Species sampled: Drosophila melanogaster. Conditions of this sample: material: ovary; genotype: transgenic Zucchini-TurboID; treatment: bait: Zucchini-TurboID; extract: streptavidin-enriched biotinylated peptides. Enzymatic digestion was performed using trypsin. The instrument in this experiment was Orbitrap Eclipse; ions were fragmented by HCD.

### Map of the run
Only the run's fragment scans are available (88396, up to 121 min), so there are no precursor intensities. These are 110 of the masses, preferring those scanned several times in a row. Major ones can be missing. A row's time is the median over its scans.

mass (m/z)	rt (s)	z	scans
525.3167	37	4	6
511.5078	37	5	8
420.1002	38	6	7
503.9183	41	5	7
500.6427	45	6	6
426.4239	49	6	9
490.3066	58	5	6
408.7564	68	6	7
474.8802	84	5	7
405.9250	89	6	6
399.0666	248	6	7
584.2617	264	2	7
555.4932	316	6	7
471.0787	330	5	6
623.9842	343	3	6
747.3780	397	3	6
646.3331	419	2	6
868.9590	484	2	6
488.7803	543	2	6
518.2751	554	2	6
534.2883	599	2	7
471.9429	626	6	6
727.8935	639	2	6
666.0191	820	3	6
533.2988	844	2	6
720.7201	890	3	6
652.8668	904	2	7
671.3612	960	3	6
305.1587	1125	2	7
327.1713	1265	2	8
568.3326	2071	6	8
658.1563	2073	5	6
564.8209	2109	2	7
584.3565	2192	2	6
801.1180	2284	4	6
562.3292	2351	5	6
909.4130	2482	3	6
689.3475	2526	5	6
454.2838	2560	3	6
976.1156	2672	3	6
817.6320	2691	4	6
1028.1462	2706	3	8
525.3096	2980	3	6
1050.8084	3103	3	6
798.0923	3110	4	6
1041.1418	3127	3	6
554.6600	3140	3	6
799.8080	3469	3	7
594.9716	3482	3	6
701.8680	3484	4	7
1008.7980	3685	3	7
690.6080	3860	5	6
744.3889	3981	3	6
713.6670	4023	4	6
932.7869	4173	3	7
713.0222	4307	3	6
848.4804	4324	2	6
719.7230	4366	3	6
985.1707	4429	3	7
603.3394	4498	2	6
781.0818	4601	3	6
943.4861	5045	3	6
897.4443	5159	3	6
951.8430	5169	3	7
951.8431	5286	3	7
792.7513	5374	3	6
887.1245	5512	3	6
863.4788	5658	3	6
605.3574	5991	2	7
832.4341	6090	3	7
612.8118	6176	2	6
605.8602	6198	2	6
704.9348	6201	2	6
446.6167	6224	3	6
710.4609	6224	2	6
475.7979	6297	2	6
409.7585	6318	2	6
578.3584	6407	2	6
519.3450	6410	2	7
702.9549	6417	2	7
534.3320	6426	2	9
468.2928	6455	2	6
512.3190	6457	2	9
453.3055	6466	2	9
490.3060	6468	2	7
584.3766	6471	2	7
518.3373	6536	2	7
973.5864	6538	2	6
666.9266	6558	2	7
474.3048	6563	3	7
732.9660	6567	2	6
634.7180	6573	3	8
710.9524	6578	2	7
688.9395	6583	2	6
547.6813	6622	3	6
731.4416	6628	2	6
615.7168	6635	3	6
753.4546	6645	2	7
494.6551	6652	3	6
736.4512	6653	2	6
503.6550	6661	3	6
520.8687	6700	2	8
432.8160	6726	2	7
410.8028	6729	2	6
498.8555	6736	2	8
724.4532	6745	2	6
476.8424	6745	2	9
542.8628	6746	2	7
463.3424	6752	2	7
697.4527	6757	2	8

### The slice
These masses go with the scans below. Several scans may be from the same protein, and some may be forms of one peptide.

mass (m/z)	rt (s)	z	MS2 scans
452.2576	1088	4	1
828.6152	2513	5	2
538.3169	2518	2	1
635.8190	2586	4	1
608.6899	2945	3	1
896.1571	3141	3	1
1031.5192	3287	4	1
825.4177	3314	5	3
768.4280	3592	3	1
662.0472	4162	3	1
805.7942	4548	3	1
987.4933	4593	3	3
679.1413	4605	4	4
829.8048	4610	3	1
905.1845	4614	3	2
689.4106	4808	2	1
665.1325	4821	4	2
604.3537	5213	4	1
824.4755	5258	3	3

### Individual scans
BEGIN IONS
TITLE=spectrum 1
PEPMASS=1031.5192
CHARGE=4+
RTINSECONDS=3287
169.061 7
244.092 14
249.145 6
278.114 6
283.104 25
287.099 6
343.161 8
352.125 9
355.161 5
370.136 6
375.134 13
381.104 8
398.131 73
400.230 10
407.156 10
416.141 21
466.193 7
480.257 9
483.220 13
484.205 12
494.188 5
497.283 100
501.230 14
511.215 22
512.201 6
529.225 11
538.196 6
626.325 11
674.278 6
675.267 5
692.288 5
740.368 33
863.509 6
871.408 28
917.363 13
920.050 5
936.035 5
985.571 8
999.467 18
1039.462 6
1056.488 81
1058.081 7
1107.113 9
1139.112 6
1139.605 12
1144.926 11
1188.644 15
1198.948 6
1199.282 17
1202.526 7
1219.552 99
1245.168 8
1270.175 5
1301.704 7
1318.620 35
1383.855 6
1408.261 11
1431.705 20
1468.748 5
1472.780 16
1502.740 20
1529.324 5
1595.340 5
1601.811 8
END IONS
Likeliest peptide: EGNDLYNEMIEGGVISLKDKTSKVALVYGQMNEPPGAR
Conf.: secure
Next best: none close
Source protein: ATP synthase subunit beta, mitochondrial (ATPsynbeta, Q05825)
Matched peaks: 400.230: y4; 497.283: y5; 249.145: y5++; 626.325: y6; 740.368: y7; 871.408: y8; 999.467: y9; 1056.488: y10; 1219.552: y11; 1318.620: y12; 1431.705: y13; 1502.740: y14; 1601.811: y15; 1245.168: y23++; 1301.704: y24++; 1408.261: y27++; 1472.780: y28++; 1529.324: y29++; 1198.948: y33+++; 416.141: b4; 529.225: b5; 692.288: b6; 480.257: y5-NH3; 1039.462: y10-NH3; 1202.526: y11-NH3; 169.061: b2-H2O; 283.104: b3-H2O; 398.131: b4-H2O; 511.215: b5-H2O; 512.201: b5-NH3; 674.278: b6-H2O; 675.267: b6-NH3; 917.363: b8-H2O; 501.230: a5; 244.092: int NE; 278.114: int YN; 287.099: int GND; 343.161: int NDL; 375.134: int NEM; 407.156: int YNE; 538.196: int YNEM; 1199.282: y33+++ iso1

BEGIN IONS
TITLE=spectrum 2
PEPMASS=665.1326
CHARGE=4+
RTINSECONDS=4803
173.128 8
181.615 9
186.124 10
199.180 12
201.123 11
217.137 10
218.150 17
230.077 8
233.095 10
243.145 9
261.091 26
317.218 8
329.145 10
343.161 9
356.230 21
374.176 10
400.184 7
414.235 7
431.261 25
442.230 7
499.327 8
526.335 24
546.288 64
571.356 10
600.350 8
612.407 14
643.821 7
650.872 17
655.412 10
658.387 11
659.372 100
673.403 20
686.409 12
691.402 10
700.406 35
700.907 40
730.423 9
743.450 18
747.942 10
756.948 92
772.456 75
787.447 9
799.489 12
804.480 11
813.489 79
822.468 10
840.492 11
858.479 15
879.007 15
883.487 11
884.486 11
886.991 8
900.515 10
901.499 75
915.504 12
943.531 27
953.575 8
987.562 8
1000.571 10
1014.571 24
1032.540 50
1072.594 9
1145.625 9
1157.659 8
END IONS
Likeliest peptide: GGKIGLFGGAGVGKTVLIMELIN(+0.98)NVAK
Conf.: probable
Next best: none close
Source protein: ATP synthase subunit beta, mitochondrial (ATPsynbeta, Q05825)
Matched peaks: 218.150: y2; 317.218: y3; 431.261: y4; 546.288: y5; 659.372: y6; 772.456: y7; 901.499: y8; 1032.540: y9; 1145.625: y10; 822.468: y15++; 900.515: y17++; 243.145: b3; 356.230: b4; 526.335: b6; 673.403: b7; 730.423: b8; 787.447: b9; 858.479: b10; 915.504: b11; 1014.571: b12; 600.350: b14++; 650.872: b15++; 700.406: b16++; 756.948: b17++; 813.489: b18++; 879.007: b19++; 943.531: b20++; 201.123: y2-NH3; 414.235: y4-NH3; 883.487: y8-H2O; 691.402: b16-H2O++; 747.942: b17-H2O++; 804.480: b18-H2O++; 186.124: int GK; 230.077: int N(+0.98)N; 233.095: int ME-CO; 261.091: int ME; 329.145: int N(+0.98)NV; 343.161: int IN(+0.98)N; 374.176: int IME; 400.184: int N(+0.98)NVA; 442.230: int IN(+0.98)NV; 700.907: b16++ iso1; 884.486: y8-H2O iso1

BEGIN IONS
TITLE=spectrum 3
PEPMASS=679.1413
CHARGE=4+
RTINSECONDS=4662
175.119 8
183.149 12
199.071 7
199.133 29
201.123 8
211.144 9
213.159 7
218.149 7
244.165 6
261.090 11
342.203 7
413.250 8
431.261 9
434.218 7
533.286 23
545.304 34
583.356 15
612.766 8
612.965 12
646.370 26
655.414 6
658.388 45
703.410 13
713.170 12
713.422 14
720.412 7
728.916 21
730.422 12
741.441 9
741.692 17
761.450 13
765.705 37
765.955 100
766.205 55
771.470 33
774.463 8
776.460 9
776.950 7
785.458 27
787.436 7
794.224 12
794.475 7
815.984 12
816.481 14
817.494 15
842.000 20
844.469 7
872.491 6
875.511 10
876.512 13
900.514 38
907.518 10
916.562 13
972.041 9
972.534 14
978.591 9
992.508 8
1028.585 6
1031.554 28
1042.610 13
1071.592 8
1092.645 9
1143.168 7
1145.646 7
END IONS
Likeliest peptide: (+57.02)-GGKIGLFGGAGVGKTVLIMELINNVAK
Conf.: uncertain
Next best: GGK(+57.02)IGLFGGAGVGKTVLIMELINNVAK (outside chance)
Source protein: ATP synthase subunit beta, mitochondrial (ATPsynbeta, Q05825), if the peptide is right
Matched peaks, assuming the first: 218.149: y2; 431.261: y4; 545.304: y5; 658.388: y6; 771.470: y7; 900.514: y8; 1031.554: y9; 413.250: b4; 583.356: b6; 730.422: b7; 844.469: b9; 972.534: b11; 1071.592: b12; 728.916: b16++; 785.458: b17++; 842.000: b18++; 907.518: b19++; 972.041: b20++; 1028.585: b21++; 201.123: y2-NH3; 776.460: b17-H2O++; 776.950: b17-NH3++

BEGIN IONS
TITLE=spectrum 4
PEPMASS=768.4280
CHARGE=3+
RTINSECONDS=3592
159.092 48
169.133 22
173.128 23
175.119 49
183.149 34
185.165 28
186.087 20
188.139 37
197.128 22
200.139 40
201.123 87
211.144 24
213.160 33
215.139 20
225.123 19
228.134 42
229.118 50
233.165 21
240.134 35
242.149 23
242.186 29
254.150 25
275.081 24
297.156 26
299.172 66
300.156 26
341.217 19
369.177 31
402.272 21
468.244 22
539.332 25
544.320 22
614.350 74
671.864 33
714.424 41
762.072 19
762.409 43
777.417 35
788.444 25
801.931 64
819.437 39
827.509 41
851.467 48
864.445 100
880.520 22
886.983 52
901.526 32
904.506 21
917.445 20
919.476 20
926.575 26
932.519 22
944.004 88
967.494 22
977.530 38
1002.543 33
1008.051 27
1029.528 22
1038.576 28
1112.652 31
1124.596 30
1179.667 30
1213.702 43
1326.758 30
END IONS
Likeliest peptide: DIASVVKAGPGLAFISYPDAIAK
Conf.: probable
Next best: none close
Source protein: Transporter (CG4476, Q86P29)
Matched peaks: 402.272: y4; 614.350: y6; 777.417: y7; 864.445: y8; 977.530: y9; 1124.596: y10; 229.118: b2; 300.156: b3; 1179.667: b13; 1326.758: b14; 200.139: y2-H2O; 851.467: y17-NH3++; 369.177: b4-H2O; 468.244: b5-H2O; 201.123: a2; 242.149: int GLA

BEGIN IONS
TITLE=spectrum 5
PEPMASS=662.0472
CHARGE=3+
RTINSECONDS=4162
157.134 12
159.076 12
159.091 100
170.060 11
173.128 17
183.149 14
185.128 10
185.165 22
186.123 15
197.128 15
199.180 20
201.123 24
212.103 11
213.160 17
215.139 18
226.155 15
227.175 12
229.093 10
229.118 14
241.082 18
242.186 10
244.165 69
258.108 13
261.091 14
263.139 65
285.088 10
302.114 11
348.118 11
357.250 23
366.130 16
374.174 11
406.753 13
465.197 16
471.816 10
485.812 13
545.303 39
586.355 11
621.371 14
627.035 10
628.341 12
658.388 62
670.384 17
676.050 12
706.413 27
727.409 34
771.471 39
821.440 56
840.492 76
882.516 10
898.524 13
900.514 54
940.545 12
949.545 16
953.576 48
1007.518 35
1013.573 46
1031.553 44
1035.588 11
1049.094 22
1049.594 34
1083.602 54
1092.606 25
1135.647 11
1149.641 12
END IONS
Likeliest peptide: GGAGVGKTVLIMELINNVAK
Conf.: probable
Next best: none close
Source protein: ATP synthase subunit beta, mitochondrial (ATPsynbeta, Q05825)
Matched peaks: 545.303: y5; 658.388: y6; 771.471: y7; 900.514: y8; 1031.553: y9; 628.341: b8; 727.409: b9; 840.492: b10; 953.576: b11; 201.123: y2-NH3; 670.384: y12-NH3++; 374.174: int IME

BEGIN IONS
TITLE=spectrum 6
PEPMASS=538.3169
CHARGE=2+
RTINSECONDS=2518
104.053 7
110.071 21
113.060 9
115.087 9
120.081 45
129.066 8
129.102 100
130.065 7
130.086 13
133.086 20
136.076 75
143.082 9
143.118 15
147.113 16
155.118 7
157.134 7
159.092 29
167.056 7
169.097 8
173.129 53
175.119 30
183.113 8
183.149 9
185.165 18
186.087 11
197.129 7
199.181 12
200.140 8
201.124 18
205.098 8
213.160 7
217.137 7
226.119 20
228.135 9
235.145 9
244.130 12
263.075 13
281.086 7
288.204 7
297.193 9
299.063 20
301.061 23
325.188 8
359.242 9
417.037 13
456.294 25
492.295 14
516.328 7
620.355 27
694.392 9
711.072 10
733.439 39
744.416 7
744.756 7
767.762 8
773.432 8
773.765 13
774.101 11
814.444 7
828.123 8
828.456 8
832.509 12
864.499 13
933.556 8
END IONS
Likeliest peptide: AATVIQAVFR
Conf.: secure
Next best: none close
Source protein: Protein abnormal spindle (asp, Q9VC45)
Matched peaks: 175.119: y1; 492.295: y4; 620.355: y5; 733.439: y6; 832.509: y7; 933.556: y8; 143.082: b2; 244.130: b3; 226.119: b3-H2O; 325.188: b4-H2O; 115.087: a2; 120.081: imm F

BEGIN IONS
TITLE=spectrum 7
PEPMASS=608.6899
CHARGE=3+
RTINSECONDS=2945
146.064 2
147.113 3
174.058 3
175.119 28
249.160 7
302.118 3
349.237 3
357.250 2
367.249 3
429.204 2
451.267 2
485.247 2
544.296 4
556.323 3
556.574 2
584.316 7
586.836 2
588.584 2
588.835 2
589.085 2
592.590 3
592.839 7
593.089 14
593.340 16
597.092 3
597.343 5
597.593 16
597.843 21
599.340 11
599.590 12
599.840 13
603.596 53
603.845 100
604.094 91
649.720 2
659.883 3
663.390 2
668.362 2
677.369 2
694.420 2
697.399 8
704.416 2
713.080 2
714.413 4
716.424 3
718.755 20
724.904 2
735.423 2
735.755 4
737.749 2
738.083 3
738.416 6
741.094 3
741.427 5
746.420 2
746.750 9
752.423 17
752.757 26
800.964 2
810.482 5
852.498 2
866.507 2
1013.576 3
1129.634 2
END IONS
Likeliest peptide: unidentified
Seems to contain ions of: RNDVVILFTAHSLPLK (3+), giving 147.113: y1; 357.250: y3; 485.247: b4; 584.316: b5; 694.420: y6; 697.399: b6; 810.482: b7; 866.507: y8; 1013.576: y9; 1129.634: b10

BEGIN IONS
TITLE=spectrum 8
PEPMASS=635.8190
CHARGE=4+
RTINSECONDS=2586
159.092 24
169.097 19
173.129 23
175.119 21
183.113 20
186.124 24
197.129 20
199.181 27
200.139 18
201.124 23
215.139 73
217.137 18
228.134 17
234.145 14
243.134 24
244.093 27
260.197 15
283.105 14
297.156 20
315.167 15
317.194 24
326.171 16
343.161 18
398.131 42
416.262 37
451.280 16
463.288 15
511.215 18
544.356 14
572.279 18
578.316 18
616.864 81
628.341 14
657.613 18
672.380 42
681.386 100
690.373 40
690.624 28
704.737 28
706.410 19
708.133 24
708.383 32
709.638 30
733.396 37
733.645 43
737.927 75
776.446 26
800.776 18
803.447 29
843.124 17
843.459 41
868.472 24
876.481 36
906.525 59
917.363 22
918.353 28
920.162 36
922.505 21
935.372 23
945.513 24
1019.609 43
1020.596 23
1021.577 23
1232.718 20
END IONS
Against scan 1, this peptide measures about 1582.80 Da lighter. Moved by the same mass, divided by the ion's charge: that scan's y27++ to 616.864 (y12++ here), y28++ to 681.386 (y13++ here), y29++ to 737.927 (y14++ here).
Likeliest peptide: EGNDLYNEMIEGGVISLKDKTSK
Conf.: probable
Next best: none close
Source protein: ATP synthase subunit beta, mitochondrial (ATPsynbeta, Q05825)
Matched peaks: 234.145: y2; 463.288: y4; 578.316: y5; 706.410: y6; 906.525: y8; 1019.609: y9; 1232.718: y12; 616.864: y12++; 681.386: y13++; 737.927: y14++; 803.447: y15++; 935.372: b8; 672.380: y13-H2O++; 283.105: b3-H2O; 398.131: b4-H2O; 511.215: b5-H2O; 917.363: b8-H2O; 918.353: b8-NH3; 244.093: int EGG; 343.161: int NDL

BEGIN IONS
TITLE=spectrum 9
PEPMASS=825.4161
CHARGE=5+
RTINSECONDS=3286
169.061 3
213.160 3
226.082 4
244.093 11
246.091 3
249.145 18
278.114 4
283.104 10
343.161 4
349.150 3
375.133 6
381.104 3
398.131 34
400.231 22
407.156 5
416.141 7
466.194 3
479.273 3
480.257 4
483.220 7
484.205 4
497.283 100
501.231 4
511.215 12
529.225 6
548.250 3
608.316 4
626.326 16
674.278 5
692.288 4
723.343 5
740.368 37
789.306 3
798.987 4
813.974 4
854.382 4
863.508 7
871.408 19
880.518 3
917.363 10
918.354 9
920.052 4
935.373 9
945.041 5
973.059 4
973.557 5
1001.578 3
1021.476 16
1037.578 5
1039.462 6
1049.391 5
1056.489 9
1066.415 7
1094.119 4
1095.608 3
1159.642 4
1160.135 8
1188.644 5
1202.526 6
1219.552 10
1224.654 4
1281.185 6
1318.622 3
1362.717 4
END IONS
Same neutral mass as scan 1, in a different charge state and at about the same time. The peaks in common include that scan's y5, y5++, y6, y7, y8, y10, y11 and y12.
Likeliest peptide: EGNDLYNEMIEGGVISLKDKTSKVALVYGQMNEPPGAR
Conf.: probable
Next best: none close
Source protein: ATP synthase subunit beta, mitochondrial (ATPsynbeta, Q05825)
Matched peaks: 400.231: y4; 497.283: y5; 249.145: y5++; 626.326: y6; 740.368: y7; 871.408: y8; 1056.489: y10; 1219.552: y11; 1318.622: y12; 416.141: b4; 529.225: b5; 692.288: b6; 935.373: b8; 1066.415: b9; 480.257: y5-NH3; 608.316: y6-H2O; 723.343: y7-NH3; 854.382: y8-NH3; 1039.462: y10-NH3; 1202.526: y11-NH3; 169.061: b2-H2O; 283.104: b3-H2O; 398.131: b4-H2O; 511.215: b5-H2O; 674.278: b6-H2O; 789.306: b7-NH3; 917.363: b8-H2O; 918.354: b8-NH3; 1049.391: b9-NH3; 501.231: a5; 213.160: int VI; 226.082: int NE-H2O; 244.093: int NE; 246.091: int MN; 278.114: int YN; 343.161: int NDL; 349.150: int YGQ; 375.133: int NEM; 407.156: int YNE

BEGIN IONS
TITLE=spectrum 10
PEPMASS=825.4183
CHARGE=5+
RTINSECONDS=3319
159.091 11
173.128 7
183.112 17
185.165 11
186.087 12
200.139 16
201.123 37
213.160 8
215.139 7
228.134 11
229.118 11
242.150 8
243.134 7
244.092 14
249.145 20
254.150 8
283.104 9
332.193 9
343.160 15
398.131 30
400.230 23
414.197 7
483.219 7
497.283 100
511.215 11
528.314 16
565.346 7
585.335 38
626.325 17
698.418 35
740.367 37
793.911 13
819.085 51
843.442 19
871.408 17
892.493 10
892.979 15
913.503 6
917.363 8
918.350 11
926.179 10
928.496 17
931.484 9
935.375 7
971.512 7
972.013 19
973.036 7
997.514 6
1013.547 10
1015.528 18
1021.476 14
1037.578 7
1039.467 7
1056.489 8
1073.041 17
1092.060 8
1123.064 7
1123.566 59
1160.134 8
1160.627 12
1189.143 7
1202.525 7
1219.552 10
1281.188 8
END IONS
The same neutral mass as scan 1, at another charge. The peaks in common include that scan's y4, y5, y5++, y6, y7, y8, y10 and y11.
Likeliest peptide: EGNDLYNEMIEGGVISLKDKTSKVALVYGQMNEPPGAR
Conf.: uncertain
Next best: none close
Source protein: ATP synthase subunit beta, mitochondrial (ATPsynbeta, Q05825), if the peptide is right
Matched peaks: 400.230: y4; 497.283: y5; 249.145: y5++; 626.325: y6; 740.367: y7; 871.408: y8; 1056.489: y10; 1219.552: y11; 935.375: b8; 1039.467: y10-NH3; 1202.525: y11-NH3; 283.104: b3-H2O; 398.131: b4-H2O; 511.215: b5-H2O; 917.363: b8-H2O; 918.350: b8-NH3; 244.092: int EGG; 343.160: int NDL

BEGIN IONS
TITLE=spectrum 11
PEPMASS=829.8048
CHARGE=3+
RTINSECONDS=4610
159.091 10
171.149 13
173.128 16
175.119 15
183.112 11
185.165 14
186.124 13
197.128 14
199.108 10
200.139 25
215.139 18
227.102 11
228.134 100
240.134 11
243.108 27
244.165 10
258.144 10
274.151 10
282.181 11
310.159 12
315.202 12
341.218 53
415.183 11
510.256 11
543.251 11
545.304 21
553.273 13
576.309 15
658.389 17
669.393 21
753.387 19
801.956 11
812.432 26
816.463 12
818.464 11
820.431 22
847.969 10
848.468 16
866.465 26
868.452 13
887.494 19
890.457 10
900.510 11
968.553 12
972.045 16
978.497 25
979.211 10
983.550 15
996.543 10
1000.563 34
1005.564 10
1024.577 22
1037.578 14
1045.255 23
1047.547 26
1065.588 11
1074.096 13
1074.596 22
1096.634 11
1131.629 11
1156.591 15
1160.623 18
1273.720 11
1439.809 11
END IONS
Likeliest peptide: (+57.02)-IGLFGGAGVGKTVLIM(+15.99)ELINNVAK
Conf.: uncertain
Next best: none close
Source protein: ATP synthase subunit beta, mitochondrial (ATPsynbeta, Q05825), if the peptide is right
Matched peaks: 658.389: y6; 900.510: y8; 1047.547: y9; 1160.623: y10; 1273.720: y11; 1000.563: y20++; 1074.096: y21++; 228.134: b2; 341.218: b3; 545.304: b5; 972.045: b19++; 983.550: y9-CH4SO; 1096.634: y10-CH4SO; 1065.588: y21-NH3++; 868.452: b10-H2O; 996.543: b11-H2O; 200.139: a2; 243.108: int GGAG; 1074.596: y21++ iso1

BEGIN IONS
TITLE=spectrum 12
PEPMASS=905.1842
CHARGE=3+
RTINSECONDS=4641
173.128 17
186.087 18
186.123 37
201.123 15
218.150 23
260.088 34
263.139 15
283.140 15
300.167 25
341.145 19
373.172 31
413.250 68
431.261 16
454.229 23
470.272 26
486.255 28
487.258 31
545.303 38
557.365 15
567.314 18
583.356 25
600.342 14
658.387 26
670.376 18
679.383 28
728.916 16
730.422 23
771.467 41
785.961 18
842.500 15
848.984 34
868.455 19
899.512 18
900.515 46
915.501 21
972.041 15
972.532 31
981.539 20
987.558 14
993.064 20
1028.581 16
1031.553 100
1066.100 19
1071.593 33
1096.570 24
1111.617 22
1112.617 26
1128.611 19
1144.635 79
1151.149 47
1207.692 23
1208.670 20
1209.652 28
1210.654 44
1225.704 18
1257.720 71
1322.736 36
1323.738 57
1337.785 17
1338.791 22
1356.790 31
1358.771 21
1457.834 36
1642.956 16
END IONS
Compared with scan 5, this peptide measures about 729.41 Da heavier. The peaks in common include scan 5's y5, y6, y7, y8 and y9.
Likeliest peptide: (+57.02)-GGKIGLFGGAGVGKTVLIMELINNVAK
Conf.: uncertain
Next best: GGK(+57.02)IGLFGGAGVGKTVLIMELINNVAK (outside chance)
Source protein: ATP synthase subunit beta, mitochondrial (ATPsynbeta, Q05825), if the peptide is right
Matched peaks, assuming the first: 218.150: y2; 431.261: y4; 545.303: y5; 658.387: y6; 771.467: y7; 900.515: y8; 1031.553: y9; 1144.635: y10; 1257.720: y11; 1356.790: y12; 1457.834: y13; 1642.956: y15; 1066.100: y21++; 1151.149: y23++; 1207.692: y24++; 300.167: b3; 413.250: b4; 470.272: b5; 583.356: b6; 730.422: b7; 915.501: b10; 972.532: b11; 1071.593: b12; 1128.611: b13; 679.383: b15++; 728.916: b16++; 972.041: b20++; 1028.581: b21++; 201.123: y2-NH3; 1338.791: y12-H2O; 283.140: b3-NH3; 670.376: b15-H2O++; 899.512: prec-NH3+++; 186.087: int GGA; 186.123: int GK; 487.258: int LIME

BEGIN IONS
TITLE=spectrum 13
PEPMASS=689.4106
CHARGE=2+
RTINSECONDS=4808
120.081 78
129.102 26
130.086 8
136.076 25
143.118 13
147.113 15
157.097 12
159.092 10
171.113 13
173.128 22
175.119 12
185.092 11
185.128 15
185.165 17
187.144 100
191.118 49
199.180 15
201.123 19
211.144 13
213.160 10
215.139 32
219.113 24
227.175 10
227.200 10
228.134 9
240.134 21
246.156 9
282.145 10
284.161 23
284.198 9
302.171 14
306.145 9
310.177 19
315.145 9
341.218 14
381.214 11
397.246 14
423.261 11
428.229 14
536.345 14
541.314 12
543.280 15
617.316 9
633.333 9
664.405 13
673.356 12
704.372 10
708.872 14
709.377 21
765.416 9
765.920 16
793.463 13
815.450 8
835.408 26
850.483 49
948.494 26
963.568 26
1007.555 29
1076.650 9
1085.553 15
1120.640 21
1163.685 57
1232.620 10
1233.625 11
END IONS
Likeliest peptide: TLSLLWQLIYK
Conf.: secure
Next best: none close
Source protein: Protein abnormal spindle (asp, Q9VC45)
Matched peaks: 147.113: y1; 310.177: y2; 423.261: y3; 536.345: y4; 664.405: y5; 850.483: y6; 963.568: y7; 1076.650: y8; 1163.685: y9; 215.139: b2; 302.171: b3; 129.102: y1-H2O; 130.086: y1-NH3; 284.161: b3-H2O; 397.246: b4-H2O; 187.144: a2; 428.229: int LWQ; 541.314: int LLWQ; 136.076: imm Y; 159.092: imm W
Likely interfering peptide: AFSPTTVTTGRGTEFEGAVIALFHLMATRNDK (5+), giving 219.113: b2; 306.145: b3; 633.333: y5; 704.372: y6; 835.408: y7; 948.494: y8; 1085.553: y9; 1232.620: y10

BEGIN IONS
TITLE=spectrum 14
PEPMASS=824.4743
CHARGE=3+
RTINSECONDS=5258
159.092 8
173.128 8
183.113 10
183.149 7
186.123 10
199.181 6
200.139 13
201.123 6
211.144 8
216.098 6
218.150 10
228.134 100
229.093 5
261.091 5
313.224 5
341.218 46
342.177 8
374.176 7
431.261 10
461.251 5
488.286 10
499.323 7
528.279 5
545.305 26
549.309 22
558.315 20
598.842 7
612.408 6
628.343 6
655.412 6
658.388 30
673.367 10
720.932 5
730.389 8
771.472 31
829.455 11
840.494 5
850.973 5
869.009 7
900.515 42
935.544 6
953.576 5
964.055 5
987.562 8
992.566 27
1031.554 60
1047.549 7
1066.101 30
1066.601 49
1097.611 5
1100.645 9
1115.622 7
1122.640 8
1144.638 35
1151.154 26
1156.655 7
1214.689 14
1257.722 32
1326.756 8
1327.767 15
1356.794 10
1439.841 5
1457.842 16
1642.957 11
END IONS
Relative to scan 5, this peptide measures about 487.28 Da heavier. The peaks in common include that scan's y6, y7, y8 and y9. Shifted by that mass: scan 5's b8 to 1115.622 (b12 here), b9 to 1214.689 (b13 here), b10 to 1327.767 (b14 here).
Likeliest peptide: (+57.02)-IGLFGGAGVGKTVLIMELINNVAK
Conf.: probable
Next best: none close
Source protein: ATP synthase subunit beta, mitochondrial (ATPsynbeta, Q05825)
Matched peaks: 218.150: y2; 431.261: y4; 658.388: y6; 771.472: y7; 900.515: y8; 1031.554: y9; 1144.638: y10; 1257.722: y11; 1356.794: y12; 1457.842: y13; 1642.957: y15; 935.544: y18++; 992.566: y20++; 1066.101: y21++; 1122.640: y22++; 1151.154: y23++; 228.134: b2; 341.218: b3; 488.286: b4; 545.305: b5; 673.367: b7; 730.389: b8; 829.455: b9; 1115.622: b12; 558.315: b12++; 1214.689: b13; 1327.767: b14; 720.932: b15++; 850.973: b17++; 964.055: b19++; 201.123: y2-NH3; 528.279: y5-NH3; 1439.841: y13-H2O; 1097.611: b12-H2O; 549.309: b12-H2O++; 598.842: b13-H2O++; 200.139: a2; 313.224: a3; 186.123: int GK; 229.093: int NN; 261.091: int ME; 342.177: int INN; 374.176: int IME; 1066.601: y21++ iso1

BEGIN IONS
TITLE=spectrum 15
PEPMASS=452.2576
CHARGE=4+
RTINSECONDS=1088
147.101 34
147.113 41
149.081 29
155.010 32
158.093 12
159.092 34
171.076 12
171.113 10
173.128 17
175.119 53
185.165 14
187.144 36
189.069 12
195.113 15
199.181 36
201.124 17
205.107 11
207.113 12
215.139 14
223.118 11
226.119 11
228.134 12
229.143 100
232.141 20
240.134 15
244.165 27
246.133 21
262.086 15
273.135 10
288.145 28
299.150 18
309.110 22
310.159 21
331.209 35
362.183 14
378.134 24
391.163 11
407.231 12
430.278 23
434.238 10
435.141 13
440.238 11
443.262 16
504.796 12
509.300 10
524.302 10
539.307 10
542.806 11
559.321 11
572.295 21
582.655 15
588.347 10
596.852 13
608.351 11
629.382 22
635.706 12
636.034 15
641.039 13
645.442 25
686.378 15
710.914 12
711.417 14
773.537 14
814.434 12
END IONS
Likeliest peptide: unknown

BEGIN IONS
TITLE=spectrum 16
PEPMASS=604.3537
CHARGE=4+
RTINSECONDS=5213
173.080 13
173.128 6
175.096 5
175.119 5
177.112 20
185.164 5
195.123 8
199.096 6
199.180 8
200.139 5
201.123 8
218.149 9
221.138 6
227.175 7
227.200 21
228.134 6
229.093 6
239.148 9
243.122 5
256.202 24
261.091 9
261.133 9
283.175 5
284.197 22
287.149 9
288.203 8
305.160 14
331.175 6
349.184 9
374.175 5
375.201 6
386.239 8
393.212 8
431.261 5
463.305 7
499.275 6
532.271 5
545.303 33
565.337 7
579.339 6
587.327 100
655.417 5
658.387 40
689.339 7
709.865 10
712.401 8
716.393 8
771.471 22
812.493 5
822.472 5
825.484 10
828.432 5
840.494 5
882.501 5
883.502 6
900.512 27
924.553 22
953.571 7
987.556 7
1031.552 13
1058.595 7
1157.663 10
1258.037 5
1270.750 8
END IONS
Against scan 14, this peptide measures about 57.02 Da lighter. The peaks in common include that scan's y2, y6, y7, y8 and y9. Moved by the same mass: scan 14's b3 to 284.197, b4 to 431.261, b12 to 1058.595, b13 to 1157.663, b14 to 1270.750.
Likeliest peptide: IGLFGGAGVGKTVLIMELINNVAK
Conf.: probable
Next best: none close
Source protein: ATP synthase subunit beta, mitochondrial (ATPsynbeta, Q05825)
Matched peaks: 218.149: y2; 658.387: y6; 771.471: y7; 386.239: y7++; 900.512: y8; 1031.552: y9; 284.197: b3; 431.261: b4; 545.303: b6; 1058.595: b12; 1157.663: b13; 579.339: b13++; 1270.750: b14; 200.139: y2-H2O; 201.123: y2-NH3; 882.501: y8-H2O; 256.202: a3; 228.134: int AGV; 374.175: int IME; 375.201: int GLFG; 883.502: y8-H2O iso1

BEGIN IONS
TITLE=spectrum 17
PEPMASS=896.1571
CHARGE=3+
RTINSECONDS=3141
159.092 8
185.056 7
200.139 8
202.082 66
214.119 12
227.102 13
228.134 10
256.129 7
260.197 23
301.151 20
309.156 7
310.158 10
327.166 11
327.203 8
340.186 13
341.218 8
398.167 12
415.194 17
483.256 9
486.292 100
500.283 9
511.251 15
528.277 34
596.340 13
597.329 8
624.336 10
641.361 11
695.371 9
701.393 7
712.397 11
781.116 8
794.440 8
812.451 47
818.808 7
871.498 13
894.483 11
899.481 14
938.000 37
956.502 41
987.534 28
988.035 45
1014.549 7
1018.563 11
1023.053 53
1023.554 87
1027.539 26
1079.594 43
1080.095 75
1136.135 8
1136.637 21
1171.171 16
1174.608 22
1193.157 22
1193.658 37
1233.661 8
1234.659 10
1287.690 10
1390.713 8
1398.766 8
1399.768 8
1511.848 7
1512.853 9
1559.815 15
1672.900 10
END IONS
Likeliest peptide: SNVNLLAVSSSRGLLFAGSPTQPELK picked at isotope +1
Conf.: secure
Next best: none close
Source protein: Nuclear pore complex protein Nup214 (Nup214, Q9W1X4)
Matched peaks: 260.197: y2; 486.292: y4; 812.451: y7; 899.481: y8; 956.502: y9; 1027.539: y10; 1174.608: y11; 1287.690: y12; 894.483: y17++; 938.000: y18++; 987.534: y19++; 1023.053: y20++; 1079.594: y21++; 1136.135: y22++; 1193.157: y23++; 202.082: b2; 301.151: b3; 415.194: b4; 528.277: b5; 641.361: b6; 712.397: b7; 1398.766: b14; 1511.848: b15; 596.340: y5-H2O; 597.329: y5-NH3; 1014.549: y20-NH3++; 185.056: b2-NH3; 398.167: b4-NH3; 511.251: b5-NH3; 624.336: b6-NH3; 695.371: b7-NH3; 794.440: b8-NH3; 500.283: a5; 200.139: int NL-CO; 214.119: int NV; 227.102: int PE; 228.134: int NL; 309.156: int PTQ-H2O; 327.166: int PTQ; 327.203: int VNL; 340.186: int PEL; 341.218: int NLL; 988.035: y19++ iso1; 1023.554: y20++ iso1; 1080.095: y21++ iso1; 1136.637: y22++ iso1; 1193.658: y23++ iso1; 1399.768: b14 iso1; 1512.853: b15 iso1

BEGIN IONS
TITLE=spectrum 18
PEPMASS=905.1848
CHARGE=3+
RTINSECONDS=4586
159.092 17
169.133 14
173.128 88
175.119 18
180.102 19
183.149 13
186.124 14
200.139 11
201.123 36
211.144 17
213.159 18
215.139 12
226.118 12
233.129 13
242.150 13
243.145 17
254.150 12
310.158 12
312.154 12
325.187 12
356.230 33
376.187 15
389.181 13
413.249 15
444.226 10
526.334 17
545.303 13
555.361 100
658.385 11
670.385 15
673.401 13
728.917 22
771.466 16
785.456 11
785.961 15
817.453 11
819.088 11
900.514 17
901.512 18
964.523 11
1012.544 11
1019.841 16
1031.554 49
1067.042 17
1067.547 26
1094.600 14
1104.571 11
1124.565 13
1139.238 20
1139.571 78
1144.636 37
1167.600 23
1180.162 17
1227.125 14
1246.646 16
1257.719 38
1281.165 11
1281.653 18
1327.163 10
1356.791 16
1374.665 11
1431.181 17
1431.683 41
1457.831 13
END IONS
Relative to scan 2, the neutral mass is about 56.03 Da heavier. Recurring here: that scan's b3, b4, b6 and b7.
Likeliest peptide: GGKIGLFGGAGVGK(+57.02)TVLIMELINNVAK
Conf.: favoured
Next best: none close
Source protein: ATP synthase subunit beta, mitochondrial (ATPsynbeta, Q05825), if the peptide is right
Matched peaks: 545.303: y5; 658.385: y6; 771.466: y7; 900.514: y8; 1031.554: y9; 1144.636: y10; 1257.719: y11; 1356.791: y12; 1457.831: y13; 1094.600: y21++; 243.145: b3; 356.230: b4; 413.249: b5; 526.334: b6; 673.401: b7; 728.917: b16++; 785.456: b17++; 200.139: y2-H2O; 201.123: y2-NH3; 226.118: b3-NH3; 670.385: b15-H2O++; 785.961: b17++ iso1; 901.512: y8 iso1

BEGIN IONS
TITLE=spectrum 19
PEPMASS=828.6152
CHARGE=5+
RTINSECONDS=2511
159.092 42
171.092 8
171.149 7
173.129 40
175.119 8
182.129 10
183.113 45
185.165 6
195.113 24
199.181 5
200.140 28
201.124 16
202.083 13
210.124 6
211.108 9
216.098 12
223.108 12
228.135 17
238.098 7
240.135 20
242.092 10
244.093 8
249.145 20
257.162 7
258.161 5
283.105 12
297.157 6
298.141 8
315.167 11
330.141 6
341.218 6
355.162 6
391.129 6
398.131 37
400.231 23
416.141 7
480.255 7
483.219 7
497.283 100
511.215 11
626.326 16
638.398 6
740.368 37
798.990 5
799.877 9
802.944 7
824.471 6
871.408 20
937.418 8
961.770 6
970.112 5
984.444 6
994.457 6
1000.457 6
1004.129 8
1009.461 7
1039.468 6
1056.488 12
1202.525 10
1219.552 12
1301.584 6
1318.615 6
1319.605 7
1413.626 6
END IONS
Relative to scan 1, the neutral mass is about 15.99 Da heavier. Shared peaks include scan 1's y5, y5++, y6, y7, y8, y10, y11 and y12.
Likeliest peptide: EGNDLYNEM(+15.99)IEGGVISLKDKTSKVALVYGQMNEPPGAR
Conf.: probable
Next best: none close
Source protein: ATP synthase subunit beta, mitochondrial (ATPsynbeta, Q05825)
Matched peaks: 175.119: y1; 400.231: y4; 497.283: y5; 249.145: y5++; 626.326: y6; 740.368: y7; 871.408: y8; 1056.488: y10; 1219.552: y11; 1318.615: y12; 416.141: b4; 480.255: y5-NH3; 1039.468: y10-NH3; 1202.525: y11-NH3; 1301.584: y12-NH3; 283.105: b3-H2O; 398.131: b4-H2O; 511.215: b5-H2O; 173.129: int IS-CO; 183.113: int IS-H2O; 195.113: int PP; 201.124: int IS; 216.098: int NE-CO; 244.093: int NE; 391.129: int NEM(+15.99)

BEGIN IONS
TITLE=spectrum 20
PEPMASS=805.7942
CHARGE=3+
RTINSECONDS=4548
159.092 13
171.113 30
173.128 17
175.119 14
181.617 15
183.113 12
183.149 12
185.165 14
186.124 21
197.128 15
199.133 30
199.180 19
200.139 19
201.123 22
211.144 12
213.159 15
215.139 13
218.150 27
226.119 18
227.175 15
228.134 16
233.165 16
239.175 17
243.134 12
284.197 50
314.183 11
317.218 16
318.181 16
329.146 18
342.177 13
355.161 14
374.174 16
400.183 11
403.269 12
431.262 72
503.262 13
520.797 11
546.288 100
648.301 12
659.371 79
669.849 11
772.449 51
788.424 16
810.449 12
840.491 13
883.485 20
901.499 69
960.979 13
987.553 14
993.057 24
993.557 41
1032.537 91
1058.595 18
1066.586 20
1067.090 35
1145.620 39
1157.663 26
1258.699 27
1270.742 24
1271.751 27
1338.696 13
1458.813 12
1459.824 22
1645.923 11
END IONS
Compared with scan 16, the neutral mass is about 0.98 Da heavier. The peaks in common include that scan's b3, b4, b12, b13, b14 and y2. Moved by the same mass: that scan's y6 to 659.371, y8 to 901.499, y9 to 1032.537.
Likeliest peptide: IGLFGGAGVGKTVLIMELIN(+0.98)NVAK
Conf.: probable
Next best: IGLFGGAGVGKTVLIMELINN(+0.98)VAK (outside chance)
Source protein: ATP synthase subunit beta, mitochondrial (ATPsynbeta, Q05825)
Matched peaks, assuming the first: 218.150: y2; 317.218: y3; 546.288: y5; 659.371: y6; 901.499: y8; 1032.537: y9; 1145.620: y10; 1258.699: y11; 1458.813: y13; 1066.586: y21++; 171.113: b2; 284.197: b3; 431.262: b4; 1058.595: b12; 1157.663: b13; 1270.742: b14; 993.057: b20++; 200.139: y2-H2O; 201.123: y2-NH3; 883.485: y8-H2O; 520.797: b12-H2O++; 403.269: a4; 185.165: int VL-CO; 186.124: int GK; 199.180: int LI-CO; 213.159: int VL; 215.139: int EL-CO; 227.175: int LI; 228.134: int AGV; 243.134: int EL; 318.181: int GLF; 329.146: int N(+0.98)NV; 374.174: int IME; 400.183: int N(+0.98)NVA; 993.557: b20++ iso1; 1067.090: y21++ iso1; 1271.751: b14 iso1

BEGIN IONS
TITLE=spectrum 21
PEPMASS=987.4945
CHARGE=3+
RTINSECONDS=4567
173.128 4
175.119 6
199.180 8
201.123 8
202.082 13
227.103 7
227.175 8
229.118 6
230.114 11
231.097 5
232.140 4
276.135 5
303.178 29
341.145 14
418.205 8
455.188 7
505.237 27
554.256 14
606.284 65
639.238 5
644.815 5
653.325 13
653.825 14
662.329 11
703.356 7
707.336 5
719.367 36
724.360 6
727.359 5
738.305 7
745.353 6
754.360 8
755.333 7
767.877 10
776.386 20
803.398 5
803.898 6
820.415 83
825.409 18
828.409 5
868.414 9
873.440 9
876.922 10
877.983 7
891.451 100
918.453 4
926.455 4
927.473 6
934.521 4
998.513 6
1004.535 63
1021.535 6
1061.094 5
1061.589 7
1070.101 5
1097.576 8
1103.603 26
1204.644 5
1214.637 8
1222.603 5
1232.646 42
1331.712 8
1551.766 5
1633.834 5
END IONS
Likeliest peptide: MHMPC(+57.02)LEGIYQRLTRLQNLTSN(+0.98)QR
Conf.: favoured
Next best: MHMPC(+57.02)LEGIYQRLTRLQNLTSNQ(+0.98)R (outside chance)
Source protein: Nuclear pore complex protein Nup214 (Nup214, Q9W1X4)
Matched peaks, assuming the first: 175.119: y1; 303.178: y2; 418.205: y3; 505.237: y4; 606.284: y5; 719.367: y6; 1331.712: y11; 1232.646: y20++

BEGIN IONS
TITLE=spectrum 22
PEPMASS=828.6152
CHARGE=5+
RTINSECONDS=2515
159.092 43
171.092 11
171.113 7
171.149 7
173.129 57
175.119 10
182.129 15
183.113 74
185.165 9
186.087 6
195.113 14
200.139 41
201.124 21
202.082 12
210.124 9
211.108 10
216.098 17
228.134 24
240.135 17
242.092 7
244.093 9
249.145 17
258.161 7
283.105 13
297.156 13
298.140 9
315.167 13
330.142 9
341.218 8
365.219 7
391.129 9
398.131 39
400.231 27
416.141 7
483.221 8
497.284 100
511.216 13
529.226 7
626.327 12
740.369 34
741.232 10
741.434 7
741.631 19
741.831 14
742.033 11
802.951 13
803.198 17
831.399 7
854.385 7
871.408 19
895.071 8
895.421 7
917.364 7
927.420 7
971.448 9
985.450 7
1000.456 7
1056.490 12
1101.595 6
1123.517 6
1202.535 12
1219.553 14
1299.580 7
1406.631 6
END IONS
Same precursor as scan 19 and at about the same time. The peaks in common include that scan's y4, y5, y5++, y6, y7, y8, y10 and y11.
Likeliest peptide: EGNDLYNEM(+15.99)IEGGVISLKDKTSKVALVYGQMNEPPGAR
Conf.: probable
Next best: none close
Source protein: ATP synthase subunit beta, mitochondrial (ATPsynbeta, Q05825)
Matched peaks: 175.119: y1; 400.231: y4; 497.284: y5; 249.145: y5++; 626.327: y6; 740.369: y7; 871.408: y8; 1056.490: y10; 1219.553: y11; 416.141: b4; 529.226: b5; 854.385: y8-NH3; 1202.535: y11-NH3; 283.105: b3-H2O; 398.131: b4-H2O; 511.216: b5-H2O; 917.364: b8-H2O; 244.093: int EGG; 391.129: int NEM(+15.99)

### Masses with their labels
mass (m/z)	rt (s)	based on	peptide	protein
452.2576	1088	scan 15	unlabelled	-
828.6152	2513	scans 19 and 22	EGNDLYNEM(+15.99)IEGGVISLKDKTSKVALVYGQMNEPPGAR	ATPsynbeta
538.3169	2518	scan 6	AATVIQAVFR	asp
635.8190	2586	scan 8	EGNDLYNEMIEGGVISLKDKTSK	ATPsynbeta
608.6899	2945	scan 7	unlabelled	-
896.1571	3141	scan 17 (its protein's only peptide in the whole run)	SNVNLLAVSSSRGLLFAGSPTQPELK picked at isotope +1	Nup214 (rests on one peptide)
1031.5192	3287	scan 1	EGNDLYNEMIEGGVISLKDKTSKVALVYGQMNEPPGAR	ATPsynbeta
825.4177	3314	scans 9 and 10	EGNDLYNEMIEGGVISLKDKTSKVALVYGQMNEPPGAR	ATPsynbeta
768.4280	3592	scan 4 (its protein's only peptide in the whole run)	DIASVVKAGPGLAFISYPDAIAK	Transporter (Q86P29) (rests on one peptide)
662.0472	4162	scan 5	GGAGVGKTVLIMELINNVAK	ATPsynbeta
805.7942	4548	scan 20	IGLFGGAGVGKTVLIMELIN(+0.98)NVAK (site uncertain)	ATPsynbeta
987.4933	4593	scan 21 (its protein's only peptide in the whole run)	MHMPC(+57.02)LEGIYQRLTRLQNLTSN(+0.98)QR (site uncertain)	Nup214 (rests on one peptide)
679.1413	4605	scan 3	(+57.02)-GGKIGLFGGAGVGKTVLIMELINNVAK (only a guess)	ATPsynbeta, if the peptide is right
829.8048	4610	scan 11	(+57.02)-IGLFGGAGVGKTVLIM(+15.99)ELINNVAK (only a guess)	ATPsynbeta, if the peptide is right
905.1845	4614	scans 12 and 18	GGKIGLFGGAGVGK(+57.02)TVLIMELINNVAK (uncertain)	ATPsynbeta, if the peptide is right
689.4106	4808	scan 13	TLSLLWQLIYK	asp
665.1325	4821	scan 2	GGKIGLFGGAGVGKTVLIMELIN(+0.98)NVAK	ATPsynbeta
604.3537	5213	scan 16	IGLFGGAGVGKTVLIMELINNVAK	ATPsynbeta
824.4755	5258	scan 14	(+57.02)-IGLFGGAGVGKTVLIMELINNVAK	ATPsynbeta

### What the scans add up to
- Scans 1, 2, 5, 8, 9, 14, 16, 19, 20 and 22: 5 peptides of ATP synthase subunit beta, mitochondrial (ATPsynbeta, Q05825). These scans cover residues 176-202 and 219-256 of its 505 residues. Scans 3, 10, 11, 12 and 18 may belong here too.
- Scans 6 and 13: 2 peptides of Protein abnormal spindle (asp, Q9VC45). These scans cover residues 956-966 and 1007-1016 of its 1954 residues.
- Scans 17 and 21: 2 peptides of Nuclear pore complex protein Nup214 (Nup214, Q9W1X4). These scans cover residues 33-58 and 755-778 of its 1711 residues.